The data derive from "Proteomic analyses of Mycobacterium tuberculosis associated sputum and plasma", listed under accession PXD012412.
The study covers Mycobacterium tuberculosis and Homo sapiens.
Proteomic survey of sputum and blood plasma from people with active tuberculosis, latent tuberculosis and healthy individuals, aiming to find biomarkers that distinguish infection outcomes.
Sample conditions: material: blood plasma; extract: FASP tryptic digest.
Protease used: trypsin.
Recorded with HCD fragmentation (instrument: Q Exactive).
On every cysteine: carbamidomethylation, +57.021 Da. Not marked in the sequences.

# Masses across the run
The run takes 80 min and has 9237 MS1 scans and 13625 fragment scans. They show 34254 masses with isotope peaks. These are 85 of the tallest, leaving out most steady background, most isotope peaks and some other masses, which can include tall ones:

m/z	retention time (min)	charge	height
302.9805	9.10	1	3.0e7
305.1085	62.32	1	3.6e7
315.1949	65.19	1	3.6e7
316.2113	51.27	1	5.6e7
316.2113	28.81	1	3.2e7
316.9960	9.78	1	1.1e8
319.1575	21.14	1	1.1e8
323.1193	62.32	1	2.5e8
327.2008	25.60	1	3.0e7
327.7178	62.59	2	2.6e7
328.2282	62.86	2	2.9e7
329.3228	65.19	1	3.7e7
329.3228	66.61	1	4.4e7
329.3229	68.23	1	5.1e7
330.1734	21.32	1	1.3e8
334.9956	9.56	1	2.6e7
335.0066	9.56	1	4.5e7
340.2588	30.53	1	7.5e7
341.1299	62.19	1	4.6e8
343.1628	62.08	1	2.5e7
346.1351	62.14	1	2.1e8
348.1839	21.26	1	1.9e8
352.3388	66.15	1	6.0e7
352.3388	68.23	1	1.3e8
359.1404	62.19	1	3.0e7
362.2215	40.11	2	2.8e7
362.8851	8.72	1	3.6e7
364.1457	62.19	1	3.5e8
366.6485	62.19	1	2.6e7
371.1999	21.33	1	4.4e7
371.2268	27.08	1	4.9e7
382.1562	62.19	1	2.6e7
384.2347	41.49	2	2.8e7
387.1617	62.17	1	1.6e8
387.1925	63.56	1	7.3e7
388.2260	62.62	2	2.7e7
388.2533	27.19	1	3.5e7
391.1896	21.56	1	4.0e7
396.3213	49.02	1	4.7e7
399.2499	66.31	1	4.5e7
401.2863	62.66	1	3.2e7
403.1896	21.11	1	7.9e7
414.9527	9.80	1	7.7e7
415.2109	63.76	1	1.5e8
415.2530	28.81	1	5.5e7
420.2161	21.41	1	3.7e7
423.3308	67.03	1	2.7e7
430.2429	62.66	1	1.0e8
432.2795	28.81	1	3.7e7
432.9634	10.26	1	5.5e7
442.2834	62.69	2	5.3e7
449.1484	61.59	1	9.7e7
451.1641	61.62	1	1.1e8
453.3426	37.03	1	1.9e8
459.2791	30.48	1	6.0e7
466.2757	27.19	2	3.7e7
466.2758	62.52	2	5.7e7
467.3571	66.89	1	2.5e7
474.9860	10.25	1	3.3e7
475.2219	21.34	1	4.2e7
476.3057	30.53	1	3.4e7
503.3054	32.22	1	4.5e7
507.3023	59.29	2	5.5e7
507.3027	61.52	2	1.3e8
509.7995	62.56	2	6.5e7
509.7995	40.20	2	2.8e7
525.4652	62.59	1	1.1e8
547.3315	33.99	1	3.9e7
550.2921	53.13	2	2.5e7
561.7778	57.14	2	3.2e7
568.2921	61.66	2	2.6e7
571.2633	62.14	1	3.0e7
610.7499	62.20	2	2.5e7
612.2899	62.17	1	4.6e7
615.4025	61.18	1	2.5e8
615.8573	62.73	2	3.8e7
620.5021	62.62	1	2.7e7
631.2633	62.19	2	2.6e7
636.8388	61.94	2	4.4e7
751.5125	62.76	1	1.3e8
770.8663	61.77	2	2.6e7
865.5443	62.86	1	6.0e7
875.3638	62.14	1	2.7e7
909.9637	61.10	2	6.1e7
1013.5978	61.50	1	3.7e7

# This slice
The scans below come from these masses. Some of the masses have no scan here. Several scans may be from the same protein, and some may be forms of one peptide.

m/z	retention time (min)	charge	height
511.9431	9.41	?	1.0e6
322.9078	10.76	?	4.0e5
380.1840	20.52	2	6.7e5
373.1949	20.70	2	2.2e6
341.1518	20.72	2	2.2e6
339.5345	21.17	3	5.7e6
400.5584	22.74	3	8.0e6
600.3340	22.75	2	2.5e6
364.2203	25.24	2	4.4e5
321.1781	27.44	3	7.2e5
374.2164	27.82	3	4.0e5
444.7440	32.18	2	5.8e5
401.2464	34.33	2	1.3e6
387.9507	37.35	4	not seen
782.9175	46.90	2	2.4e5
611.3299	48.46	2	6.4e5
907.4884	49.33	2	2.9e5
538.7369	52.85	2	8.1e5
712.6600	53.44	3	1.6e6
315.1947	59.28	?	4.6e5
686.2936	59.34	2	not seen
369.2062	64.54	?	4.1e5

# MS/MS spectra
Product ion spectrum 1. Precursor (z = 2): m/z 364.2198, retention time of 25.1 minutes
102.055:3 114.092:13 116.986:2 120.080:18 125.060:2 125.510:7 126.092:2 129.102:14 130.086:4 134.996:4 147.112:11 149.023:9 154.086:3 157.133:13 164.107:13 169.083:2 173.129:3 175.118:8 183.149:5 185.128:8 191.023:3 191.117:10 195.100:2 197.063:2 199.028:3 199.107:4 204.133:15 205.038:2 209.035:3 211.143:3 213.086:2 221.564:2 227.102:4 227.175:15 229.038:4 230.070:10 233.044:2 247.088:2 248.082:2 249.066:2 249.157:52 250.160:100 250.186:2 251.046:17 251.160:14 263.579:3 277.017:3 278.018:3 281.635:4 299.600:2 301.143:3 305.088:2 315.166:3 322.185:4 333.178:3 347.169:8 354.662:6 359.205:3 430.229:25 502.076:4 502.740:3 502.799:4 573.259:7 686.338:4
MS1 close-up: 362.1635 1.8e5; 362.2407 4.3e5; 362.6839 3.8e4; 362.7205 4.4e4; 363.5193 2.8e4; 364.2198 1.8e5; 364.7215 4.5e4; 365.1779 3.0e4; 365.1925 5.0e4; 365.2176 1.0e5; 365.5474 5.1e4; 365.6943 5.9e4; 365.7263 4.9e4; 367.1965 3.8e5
What it could be:
  LAIPEGK (85%)
Source protein: Apolipoprotein B-100 (APOB, P04114)
Marked peaks: 147.112 is y1; 204.133 is y2; 333.178 is y3; 430.229 is y4; 185.128 is b2; 129.102 is y1-H2O; 130.086 is y1-NH3; 315.166 is y3-H2O; 157.133 is a2; 102.055 is imm(E)

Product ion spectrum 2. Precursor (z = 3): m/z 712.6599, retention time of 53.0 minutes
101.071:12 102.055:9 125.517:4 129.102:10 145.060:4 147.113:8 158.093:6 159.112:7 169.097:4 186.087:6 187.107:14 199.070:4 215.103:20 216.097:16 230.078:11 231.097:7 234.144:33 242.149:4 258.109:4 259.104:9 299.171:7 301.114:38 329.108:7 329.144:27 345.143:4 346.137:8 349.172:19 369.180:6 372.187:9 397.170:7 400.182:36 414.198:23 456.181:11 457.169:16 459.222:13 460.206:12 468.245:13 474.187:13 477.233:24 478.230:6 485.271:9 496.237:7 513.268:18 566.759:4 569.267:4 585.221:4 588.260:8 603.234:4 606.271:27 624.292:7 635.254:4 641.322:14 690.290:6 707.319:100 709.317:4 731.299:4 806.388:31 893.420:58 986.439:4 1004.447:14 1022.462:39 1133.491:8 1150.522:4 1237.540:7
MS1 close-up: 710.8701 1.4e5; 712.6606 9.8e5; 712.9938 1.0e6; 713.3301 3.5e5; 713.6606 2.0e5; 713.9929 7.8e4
What it could be:
  VDNALQSGNSQESVTEQDSK (99%)
Source protein: Immunoglobulin kappa light chain (P0DOX7) (or a close relative)
Marked peaks: 147.113 is y1; 234.144 is y2; 349.172 is y3; 477.233 is y4; 606.271 is y5; 707.319 is y6; 806.388 is y7; 893.420 is y8; 1022.462 is y9; 1150.522 is y10; 1237.540 is y11; 215.103 is b2; 329.144 is b3; 400.182 is b4; 513.268 is b5; 641.322 is b6; 129.102 is y1-H2O; 459.222 is y4-H2O; 460.206 is y4-NH3; 588.260 is y5-H2O; 690.290 is y6-NH3; 1004.447 is y9-H2O; 1133.491 is y10-NH3; 566.759 is y10-H2O++; 496.237 is b5-NH3; 624.292 is b6-NH3; 187.107 is a2; 372.187 is a4; 485.271 is a5; 145.060 is int SG; 158.093 is int NA-CO; 186.087 is int NA; 216.097 is int QS; 230.078 is int DN; 231.097 is int TE; 242.149 is int LQ; 258.109 is int QE; 259.104 is int SGN; 299.171 is int NAL; 301.114 is int DNA; 346.137 is int SGNS; 414.198 is int DNAL; 101.071 is imm(Q); 102.055 is imm(E)

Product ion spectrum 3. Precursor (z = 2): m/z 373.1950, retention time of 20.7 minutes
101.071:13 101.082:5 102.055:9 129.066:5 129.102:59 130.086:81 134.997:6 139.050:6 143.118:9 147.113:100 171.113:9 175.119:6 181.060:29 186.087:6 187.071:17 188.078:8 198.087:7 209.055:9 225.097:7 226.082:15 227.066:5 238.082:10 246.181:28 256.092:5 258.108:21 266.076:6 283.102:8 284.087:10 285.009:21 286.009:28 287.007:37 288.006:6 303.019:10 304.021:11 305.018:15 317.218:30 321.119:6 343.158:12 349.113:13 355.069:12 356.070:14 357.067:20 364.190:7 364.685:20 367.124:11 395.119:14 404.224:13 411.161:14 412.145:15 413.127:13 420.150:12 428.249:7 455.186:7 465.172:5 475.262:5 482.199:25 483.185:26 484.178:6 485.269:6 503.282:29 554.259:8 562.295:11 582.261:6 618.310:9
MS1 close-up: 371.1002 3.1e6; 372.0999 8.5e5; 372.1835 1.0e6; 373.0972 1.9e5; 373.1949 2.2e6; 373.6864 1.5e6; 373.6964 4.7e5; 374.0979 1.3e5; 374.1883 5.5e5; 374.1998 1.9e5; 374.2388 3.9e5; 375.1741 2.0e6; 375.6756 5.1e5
What it could be:
  QNGEAVK (99%)
Source protein: Immunoglobulin heavy constant mu (IGHM, P01871)
Marked peaks: 147.113 is y1; 246.181 is y2; 317.218 is y3; 503.282 is y5; 129.102 is y1-H2O; 130.086 is y1-NH3; 428.249 is y4-H2O; 485.269 is y5-H2O; 225.097 is b2-H2O; 226.082 is b2-NH3; 283.102 is b3-NH3; 411.161 is b4-H2O; 412.145 is b4-NH3; 482.199 is b5-H2O; 483.185 is b5-NH3; 582.261 is b6-NH3; 101.071 is a1; 364.190 is parent-H2O++; 364.685 is parent-NH3++; 143.118 is int AV-CO; 171.113 is int AV; 187.071 is int GE; 258.108 is int GEA; 102.055 is imm(E)

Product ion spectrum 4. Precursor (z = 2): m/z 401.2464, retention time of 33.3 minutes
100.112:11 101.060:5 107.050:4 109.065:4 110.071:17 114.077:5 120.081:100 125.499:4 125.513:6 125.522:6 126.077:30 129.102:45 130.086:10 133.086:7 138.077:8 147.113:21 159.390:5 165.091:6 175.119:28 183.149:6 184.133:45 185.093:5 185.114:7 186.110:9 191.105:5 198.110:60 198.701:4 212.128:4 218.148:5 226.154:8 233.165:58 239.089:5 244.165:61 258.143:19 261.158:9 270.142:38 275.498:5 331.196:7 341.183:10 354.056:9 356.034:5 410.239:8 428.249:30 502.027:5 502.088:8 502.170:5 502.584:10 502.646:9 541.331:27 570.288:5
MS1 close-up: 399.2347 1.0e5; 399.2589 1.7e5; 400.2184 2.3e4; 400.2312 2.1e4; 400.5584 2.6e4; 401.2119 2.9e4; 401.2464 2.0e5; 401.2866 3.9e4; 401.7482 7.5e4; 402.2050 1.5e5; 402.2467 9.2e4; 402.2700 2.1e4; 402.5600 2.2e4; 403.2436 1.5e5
What it could be:
  FIIPSPK (99%)
Source protein: Apolipoprotein B-100 (APOB, P04114)
Marked peaks: 147.113 is y1; 244.165 is y2; 331.196 is y3; 428.249 is y4; 541.331 is y5; 261.158 is b2; 129.102 is y1-H2O; 130.086 is y1-NH3; 226.154 is y2-H2O; 410.239 is y4-H2O; 233.165 is a2; 185.093 is int PS; 120.081 is imm(F)

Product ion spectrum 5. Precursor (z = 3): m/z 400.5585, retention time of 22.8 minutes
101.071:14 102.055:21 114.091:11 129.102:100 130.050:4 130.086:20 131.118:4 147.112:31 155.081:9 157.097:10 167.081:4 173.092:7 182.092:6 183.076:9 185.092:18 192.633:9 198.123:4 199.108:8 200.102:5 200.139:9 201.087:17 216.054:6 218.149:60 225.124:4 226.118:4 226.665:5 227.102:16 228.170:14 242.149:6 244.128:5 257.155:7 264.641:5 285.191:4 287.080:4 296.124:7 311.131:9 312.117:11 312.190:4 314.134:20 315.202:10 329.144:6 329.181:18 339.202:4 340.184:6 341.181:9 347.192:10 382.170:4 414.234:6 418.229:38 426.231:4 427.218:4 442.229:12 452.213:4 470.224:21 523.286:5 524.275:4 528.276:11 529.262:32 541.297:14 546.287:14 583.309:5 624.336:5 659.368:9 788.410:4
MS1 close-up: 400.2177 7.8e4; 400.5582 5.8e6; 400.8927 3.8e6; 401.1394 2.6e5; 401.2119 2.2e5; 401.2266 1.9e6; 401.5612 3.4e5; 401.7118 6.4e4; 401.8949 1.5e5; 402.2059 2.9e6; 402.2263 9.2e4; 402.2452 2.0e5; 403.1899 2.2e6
What it could be:
  VKSPELQAEAK (99%)
Source protein: Apolipoprotein A-II (APOA2, P02652)
Marked peaks: 147.112 is y1; 218.149 is y2; 347.192 is y3; 418.229 is y4; 546.287 is y5; 659.368 is y6; 788.410 is y7; 228.170 is b2; 315.202 is b3; 541.297 is b5; 129.102 is y1-H2O; 130.086 is y1-NH3; 200.139 is y2-H2O; 329.181 is y3-H2O; 528.276 is y5-H2O; 529.262 is y5-NH3; 264.641 is y5-H2O++; 523.286 is b5-H2O; 524.275 is b5-NH3; 296.124 is int SPE-H2O; 314.134 is int SPE; 329.144 is int QAE; 340.184 is int PEL; 427.218 is int SPEL; 442.229 is int KSPE; 101.071 is imm(Q); 102.055 is imm(E)

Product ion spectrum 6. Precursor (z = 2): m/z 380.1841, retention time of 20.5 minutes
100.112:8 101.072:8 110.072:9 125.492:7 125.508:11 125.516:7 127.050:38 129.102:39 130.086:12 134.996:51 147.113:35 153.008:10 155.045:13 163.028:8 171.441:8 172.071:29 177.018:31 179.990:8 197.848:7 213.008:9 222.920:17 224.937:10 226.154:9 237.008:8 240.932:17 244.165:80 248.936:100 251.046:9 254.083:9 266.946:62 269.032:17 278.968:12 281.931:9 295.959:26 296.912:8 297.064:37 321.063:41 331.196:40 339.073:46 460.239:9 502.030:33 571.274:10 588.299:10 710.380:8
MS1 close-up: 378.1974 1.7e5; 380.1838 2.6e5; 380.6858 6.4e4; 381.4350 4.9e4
What it could be:
  GNQESPK (99%)
Source protein: Fibronectin (FN1, P02751)
Marked peaks: 147.113 is y1; 244.165 is y2; 331.196 is y3; 460.239 is y4; 588.299 is y5; 172.071 is b2; 129.102 is y1-H2O; 130.086 is y1-NH3; 226.154 is y2-H2O; 571.274 is y5-NH3; 155.045 is b2-NH3; 101.072 is imm(Q)

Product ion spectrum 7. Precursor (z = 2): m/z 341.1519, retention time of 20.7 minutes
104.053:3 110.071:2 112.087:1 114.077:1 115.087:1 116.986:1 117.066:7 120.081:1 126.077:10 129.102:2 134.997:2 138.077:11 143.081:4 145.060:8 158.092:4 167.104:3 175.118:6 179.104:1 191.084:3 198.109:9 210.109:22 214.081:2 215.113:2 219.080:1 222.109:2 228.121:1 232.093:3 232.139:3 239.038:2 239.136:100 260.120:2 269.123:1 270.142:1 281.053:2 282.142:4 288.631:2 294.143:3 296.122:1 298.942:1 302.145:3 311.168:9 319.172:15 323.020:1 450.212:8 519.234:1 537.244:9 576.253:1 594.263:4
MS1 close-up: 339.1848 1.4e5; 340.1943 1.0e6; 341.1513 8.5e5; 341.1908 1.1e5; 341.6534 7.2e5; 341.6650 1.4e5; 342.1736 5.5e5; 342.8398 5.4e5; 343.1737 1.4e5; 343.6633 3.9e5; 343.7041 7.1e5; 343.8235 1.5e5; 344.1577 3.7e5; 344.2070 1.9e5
What it could be:
  SGSMSGR (99%)
Source protein: Inter-alpha-trypsin inhibitor heavy chain H4 (ITIH4, Q14624)
Marked peaks: 175.118 is y1; 232.139 is y2; 319.172 is y3; 450.212 is y4; 537.244 is y5; 269.123 is y5++; 594.263 is y6; 145.060 is b2; 232.093 is b3; 158.092 is y1-NH3; 215.113 is y2-NH3; 302.145 is y3-NH3; 519.234 is y5-H2O; 260.120 is y5-H2O++; 576.253 is y6-H2O; 288.631 is y6-H2O++; 214.081 is b3-H2O; 117.066 is a2; 104.053 is imm(M); 112.087 is imm(R-NH3)

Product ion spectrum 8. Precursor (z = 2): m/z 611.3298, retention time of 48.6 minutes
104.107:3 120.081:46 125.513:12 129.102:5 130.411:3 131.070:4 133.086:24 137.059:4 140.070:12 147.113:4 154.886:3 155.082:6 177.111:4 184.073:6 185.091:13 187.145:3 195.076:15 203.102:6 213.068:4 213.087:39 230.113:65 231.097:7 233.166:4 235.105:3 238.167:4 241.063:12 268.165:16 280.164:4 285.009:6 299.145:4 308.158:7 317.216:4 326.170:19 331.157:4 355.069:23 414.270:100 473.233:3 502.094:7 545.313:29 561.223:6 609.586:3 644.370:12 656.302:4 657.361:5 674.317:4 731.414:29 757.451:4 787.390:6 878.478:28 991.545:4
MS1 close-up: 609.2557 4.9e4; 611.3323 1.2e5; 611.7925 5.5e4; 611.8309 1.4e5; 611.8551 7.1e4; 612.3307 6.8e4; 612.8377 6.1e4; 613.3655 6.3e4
What it could be:
  ETLFSVMPGLK (99%)
Source protein: Inter-alpha-trypsin inhibitor heavy chain H4 (ITIH4, Q14624)
Marked peaks: 147.113 is y1; 317.216 is y3; 414.270 is y4; 545.313 is y5; 644.370 is y6; 731.414 is y7; 878.478 is y8; 991.545 is y9; 231.097 is b2; 129.102 is y1-H2O; 213.087 is b2-H2O; 326.170 is b3-H2O; 473.233 is b4-H2O; 203.102 is a2; 155.082 is int PG; 235.105 is int FS; 268.165 is int PGL; 120.081 is imm(F)

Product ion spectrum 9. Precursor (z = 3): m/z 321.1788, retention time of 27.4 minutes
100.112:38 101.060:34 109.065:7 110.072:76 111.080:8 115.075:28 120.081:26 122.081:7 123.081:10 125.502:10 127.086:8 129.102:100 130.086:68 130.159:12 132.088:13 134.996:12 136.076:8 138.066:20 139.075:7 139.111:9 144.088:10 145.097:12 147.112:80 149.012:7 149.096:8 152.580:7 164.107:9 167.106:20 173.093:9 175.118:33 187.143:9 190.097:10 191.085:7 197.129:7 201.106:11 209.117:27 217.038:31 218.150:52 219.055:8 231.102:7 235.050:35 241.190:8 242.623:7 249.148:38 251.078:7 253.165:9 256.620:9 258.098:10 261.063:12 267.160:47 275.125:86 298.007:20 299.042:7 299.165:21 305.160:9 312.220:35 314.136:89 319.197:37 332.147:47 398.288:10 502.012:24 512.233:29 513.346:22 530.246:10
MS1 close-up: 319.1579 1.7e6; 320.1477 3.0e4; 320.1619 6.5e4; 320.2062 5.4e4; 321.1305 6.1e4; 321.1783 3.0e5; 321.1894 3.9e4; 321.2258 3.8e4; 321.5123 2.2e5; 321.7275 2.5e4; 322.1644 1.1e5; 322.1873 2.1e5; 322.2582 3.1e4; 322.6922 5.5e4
What it could be:
  HHGPTITAK (99%)
Source protein: Protein AMBP (AMBP, P02760)
Marked peaks: 147.112 is y1; 218.150 is y2; 319.197 is y3; 275.125 is b2; 138.066 is b2++; 332.147 is b3; 530.246 is b5; 129.102 is y1-H2O; 130.086 is y1-NH3; 314.136 is b3-H2O; 512.233 is b5-H2O; 256.620 is b5-H2O++; 145.097 is int TA-CO; 173.093 is int TA; 110.072 is imm(H)

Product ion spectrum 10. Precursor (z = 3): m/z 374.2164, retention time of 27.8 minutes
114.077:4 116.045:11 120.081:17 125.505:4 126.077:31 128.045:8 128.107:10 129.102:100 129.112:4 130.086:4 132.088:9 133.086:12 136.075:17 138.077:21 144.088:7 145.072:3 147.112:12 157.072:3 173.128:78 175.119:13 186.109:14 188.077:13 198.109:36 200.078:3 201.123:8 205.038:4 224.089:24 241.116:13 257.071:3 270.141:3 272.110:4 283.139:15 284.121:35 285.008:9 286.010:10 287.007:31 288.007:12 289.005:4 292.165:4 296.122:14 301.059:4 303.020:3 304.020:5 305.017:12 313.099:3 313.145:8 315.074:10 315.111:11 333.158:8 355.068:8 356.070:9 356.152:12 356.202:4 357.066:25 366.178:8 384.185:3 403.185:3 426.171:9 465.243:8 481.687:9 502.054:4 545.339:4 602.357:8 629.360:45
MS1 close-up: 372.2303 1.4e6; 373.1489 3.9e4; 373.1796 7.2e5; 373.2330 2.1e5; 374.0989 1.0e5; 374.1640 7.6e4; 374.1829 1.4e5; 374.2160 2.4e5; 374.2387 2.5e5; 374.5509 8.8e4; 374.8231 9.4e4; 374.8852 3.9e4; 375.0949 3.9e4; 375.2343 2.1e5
What it could be:
  KYNLQEVVK (85%)
Source protein: THUMP domain-containing protein 1 (THUMPD1, Q9NXG2)
Marked peaks: 147.112 is y1; 173.128 is y3++; 602.357 is y5; 292.165 is b2; 129.102 is y1-H2O; 130.086 is y1-NH3; 136.075 is imm(Y)

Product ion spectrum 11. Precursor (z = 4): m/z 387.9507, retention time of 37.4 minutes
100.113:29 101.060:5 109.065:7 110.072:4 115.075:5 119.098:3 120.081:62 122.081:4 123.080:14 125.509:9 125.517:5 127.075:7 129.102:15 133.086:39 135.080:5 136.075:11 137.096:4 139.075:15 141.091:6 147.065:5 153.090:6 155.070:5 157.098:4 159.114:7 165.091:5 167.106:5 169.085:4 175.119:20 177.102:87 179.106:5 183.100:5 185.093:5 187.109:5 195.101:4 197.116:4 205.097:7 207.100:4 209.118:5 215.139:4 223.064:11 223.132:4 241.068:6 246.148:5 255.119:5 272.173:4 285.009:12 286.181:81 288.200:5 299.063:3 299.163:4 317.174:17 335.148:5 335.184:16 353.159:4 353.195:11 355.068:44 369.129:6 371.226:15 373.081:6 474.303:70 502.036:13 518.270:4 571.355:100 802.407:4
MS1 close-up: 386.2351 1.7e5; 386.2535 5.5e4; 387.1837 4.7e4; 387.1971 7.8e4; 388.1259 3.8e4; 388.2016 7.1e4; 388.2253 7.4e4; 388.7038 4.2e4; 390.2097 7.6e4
What it could be: unidentified

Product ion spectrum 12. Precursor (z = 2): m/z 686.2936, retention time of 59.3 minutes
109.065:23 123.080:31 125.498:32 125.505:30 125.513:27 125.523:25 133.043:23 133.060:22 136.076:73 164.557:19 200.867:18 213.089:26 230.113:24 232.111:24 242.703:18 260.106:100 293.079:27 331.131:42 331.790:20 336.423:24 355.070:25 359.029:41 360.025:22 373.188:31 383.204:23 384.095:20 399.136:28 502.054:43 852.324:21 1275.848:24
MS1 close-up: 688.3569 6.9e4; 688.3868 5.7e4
What it could be:
  CVLFPYGGCQGN (60%)
Source protein: Protein AMBP (AMBP, P02760), if the peptide is right
Marked peaks: 133.060 is y1; 852.324 is y8; 260.106 is b2; 373.188 is b3; 133.043 is a1; 232.111 is a2; 136.076 is imm(Y)

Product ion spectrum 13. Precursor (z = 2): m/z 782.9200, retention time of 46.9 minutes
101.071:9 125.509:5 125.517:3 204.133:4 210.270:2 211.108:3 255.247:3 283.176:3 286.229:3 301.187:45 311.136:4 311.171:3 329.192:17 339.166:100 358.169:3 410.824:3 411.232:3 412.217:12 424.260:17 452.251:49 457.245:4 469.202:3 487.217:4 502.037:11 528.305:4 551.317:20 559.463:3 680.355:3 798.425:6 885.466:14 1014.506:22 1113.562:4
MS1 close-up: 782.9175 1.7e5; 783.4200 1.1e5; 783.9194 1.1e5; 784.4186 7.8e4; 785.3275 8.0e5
What it could be: not identified

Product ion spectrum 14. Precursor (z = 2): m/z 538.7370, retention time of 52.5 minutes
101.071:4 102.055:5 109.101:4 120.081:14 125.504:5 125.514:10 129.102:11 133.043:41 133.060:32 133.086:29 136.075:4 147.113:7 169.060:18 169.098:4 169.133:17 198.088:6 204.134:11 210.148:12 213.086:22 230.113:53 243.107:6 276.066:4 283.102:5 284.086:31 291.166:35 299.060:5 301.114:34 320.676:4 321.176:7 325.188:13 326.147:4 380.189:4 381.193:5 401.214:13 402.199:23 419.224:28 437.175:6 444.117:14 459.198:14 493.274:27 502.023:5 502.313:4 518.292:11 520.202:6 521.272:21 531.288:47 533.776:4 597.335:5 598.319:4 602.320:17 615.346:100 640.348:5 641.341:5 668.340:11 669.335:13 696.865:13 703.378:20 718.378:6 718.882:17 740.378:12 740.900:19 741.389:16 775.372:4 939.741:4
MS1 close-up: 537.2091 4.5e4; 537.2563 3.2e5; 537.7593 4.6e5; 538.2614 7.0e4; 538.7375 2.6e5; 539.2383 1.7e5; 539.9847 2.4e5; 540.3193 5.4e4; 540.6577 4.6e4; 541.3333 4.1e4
What it could be:
  EGDCPVQSGK (99%)
Source protein: Kininogen-1 (KNG1, P01042)
Marked peaks: 147.113 is y1; 204.134 is y2; 291.166 is y3; 419.224 is y4; 518.292 is y5; 615.346 is y6; 775.372 is y7; 129.102 is y1-H2O; 401.214 is y4-H2O; 402.199 is y4-NH3; 597.335 is y6-H2O; 598.319 is y6-NH3; 169.060 is b2-H2O; 284.086 is b3-H2O; 444.117 is b4-H2O; 102.055 is a1; 325.188 is int PVQ; 101.071 is imm(Q); 133.043 is imm(C(cam))

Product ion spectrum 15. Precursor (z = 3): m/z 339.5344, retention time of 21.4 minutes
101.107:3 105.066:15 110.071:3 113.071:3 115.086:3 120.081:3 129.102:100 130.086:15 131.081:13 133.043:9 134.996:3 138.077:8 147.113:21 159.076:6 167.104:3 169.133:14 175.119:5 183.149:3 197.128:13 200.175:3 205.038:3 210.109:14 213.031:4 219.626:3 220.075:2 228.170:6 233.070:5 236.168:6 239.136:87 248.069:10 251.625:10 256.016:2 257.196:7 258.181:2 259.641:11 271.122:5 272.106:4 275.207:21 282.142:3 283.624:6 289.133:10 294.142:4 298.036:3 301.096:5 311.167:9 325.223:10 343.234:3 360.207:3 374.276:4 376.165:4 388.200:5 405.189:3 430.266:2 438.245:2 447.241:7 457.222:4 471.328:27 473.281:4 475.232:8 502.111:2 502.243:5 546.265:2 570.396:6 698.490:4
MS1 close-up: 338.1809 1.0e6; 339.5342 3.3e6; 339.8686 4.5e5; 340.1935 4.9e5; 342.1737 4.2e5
What it could be:
  ASCKVPVKK (99%)
Source protein: Beta-2-glycoprotein 1 (APOH, P02749)
Marked peaks: 147.113 is y1; 275.207 is y2; 374.276 is y3; 471.328 is y4; 236.168 is y4++; 570.396 is y5; 698.490 is y6; 473.281 is y8++; 159.076 is b2; 546.265 is b5; 129.102 is y1-H2O; 130.086 is y1-NH3; 257.196 is y2-H2O; 258.181 is y2-NH3; 301.096 is b3-H2O; 131.081 is a2; 325.223 is int KVP; 376.165 is int SCK; 388.200 is int CKV; 475.232 is int SCKV; 101.107 is imm(K); 133.043 is imm(C(cam))

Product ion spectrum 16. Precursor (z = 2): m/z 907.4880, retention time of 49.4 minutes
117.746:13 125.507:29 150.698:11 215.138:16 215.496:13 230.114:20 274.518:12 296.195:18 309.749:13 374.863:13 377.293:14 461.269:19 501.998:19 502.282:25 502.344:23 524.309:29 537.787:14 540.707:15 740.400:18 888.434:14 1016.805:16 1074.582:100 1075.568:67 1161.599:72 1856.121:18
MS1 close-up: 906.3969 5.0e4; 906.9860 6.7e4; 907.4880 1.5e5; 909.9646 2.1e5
What it could be: not identified

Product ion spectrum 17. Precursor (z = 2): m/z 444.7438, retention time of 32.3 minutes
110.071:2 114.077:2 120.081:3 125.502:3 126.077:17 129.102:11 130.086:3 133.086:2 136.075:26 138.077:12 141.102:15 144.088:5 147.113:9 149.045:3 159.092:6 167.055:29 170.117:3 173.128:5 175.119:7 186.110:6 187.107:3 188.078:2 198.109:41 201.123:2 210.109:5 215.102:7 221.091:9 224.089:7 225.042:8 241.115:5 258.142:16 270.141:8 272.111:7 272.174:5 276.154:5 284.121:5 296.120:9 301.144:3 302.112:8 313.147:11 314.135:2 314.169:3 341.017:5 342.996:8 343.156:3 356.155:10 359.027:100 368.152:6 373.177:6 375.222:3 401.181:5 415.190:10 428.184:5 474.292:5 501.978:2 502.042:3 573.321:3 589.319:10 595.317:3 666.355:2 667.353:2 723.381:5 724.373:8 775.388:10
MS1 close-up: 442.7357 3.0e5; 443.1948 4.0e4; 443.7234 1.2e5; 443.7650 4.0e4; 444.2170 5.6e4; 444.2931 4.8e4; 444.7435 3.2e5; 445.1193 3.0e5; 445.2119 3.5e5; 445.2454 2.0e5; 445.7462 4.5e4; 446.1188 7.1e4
What it could be:
  IWDVVEK (99%)
Source protein: Complement C3 (C3, P01024)
Marked peaks: 147.113 is y1; 276.154 is y2; 375.222 is y3; 474.292 is y4; 589.319 is y5; 775.388 is y6; 415.190 is b3; 129.102 is y1-H2O; 130.086 is y1-NH3; 258.142 is y2-H2O; 595.317 is b5-H2O; 724.373 is b6-H2O; 272.174 is a2; 159.092 is imm(W)

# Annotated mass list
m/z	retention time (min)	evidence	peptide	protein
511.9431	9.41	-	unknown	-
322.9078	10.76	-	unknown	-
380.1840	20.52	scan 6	GNQESPK	FN1
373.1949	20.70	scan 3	QNGEAVK	IGHM
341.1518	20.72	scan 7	SGSMSGR	ITIH4
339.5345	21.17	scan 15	ASCKVPVKK	APOH
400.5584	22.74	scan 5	VKSPELQAEAK	APOA2
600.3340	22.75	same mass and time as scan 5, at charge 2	VKSPELQAEAK	APOA2
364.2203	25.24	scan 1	LAIPEGK	APOB
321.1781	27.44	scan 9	HHGPTITAK	AMBP
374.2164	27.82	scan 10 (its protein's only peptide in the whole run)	KYNLQEVVK	THUMPD1 (rests on one peptide)
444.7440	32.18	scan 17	IWDVVEK	C3
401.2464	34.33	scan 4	FIIPSPK	APOB
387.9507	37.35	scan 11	unknown	-
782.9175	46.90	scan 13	unknown	-
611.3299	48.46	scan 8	ETLFSVMPGLK	ITIH4
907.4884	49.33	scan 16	unknown	-
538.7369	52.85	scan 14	EGDCPVQSGK	KNG1
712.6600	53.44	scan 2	VDNALQSGNSQESVTEQDSK	Immunoglobulin kappa light chain (P0DOX7) (or a close relative)
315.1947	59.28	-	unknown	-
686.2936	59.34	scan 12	CVLFPYGGCQGN (uncertain)	AMBP, if the peptide is right
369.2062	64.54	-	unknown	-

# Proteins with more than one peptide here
- Scans 1 and 4: 2 peptides of Apolipoprotein B-100 (APOB, P04114). These scans cover residues 133-139 and 924-930 of its 4563 residues.
- Scans 7 and 8: 2 peptides of Inter-alpha-trypsin inhibitor heavy chain H4 (ITIH4, Q14624). These scans cover residues 282-288 and 816-826 of its 930 residues.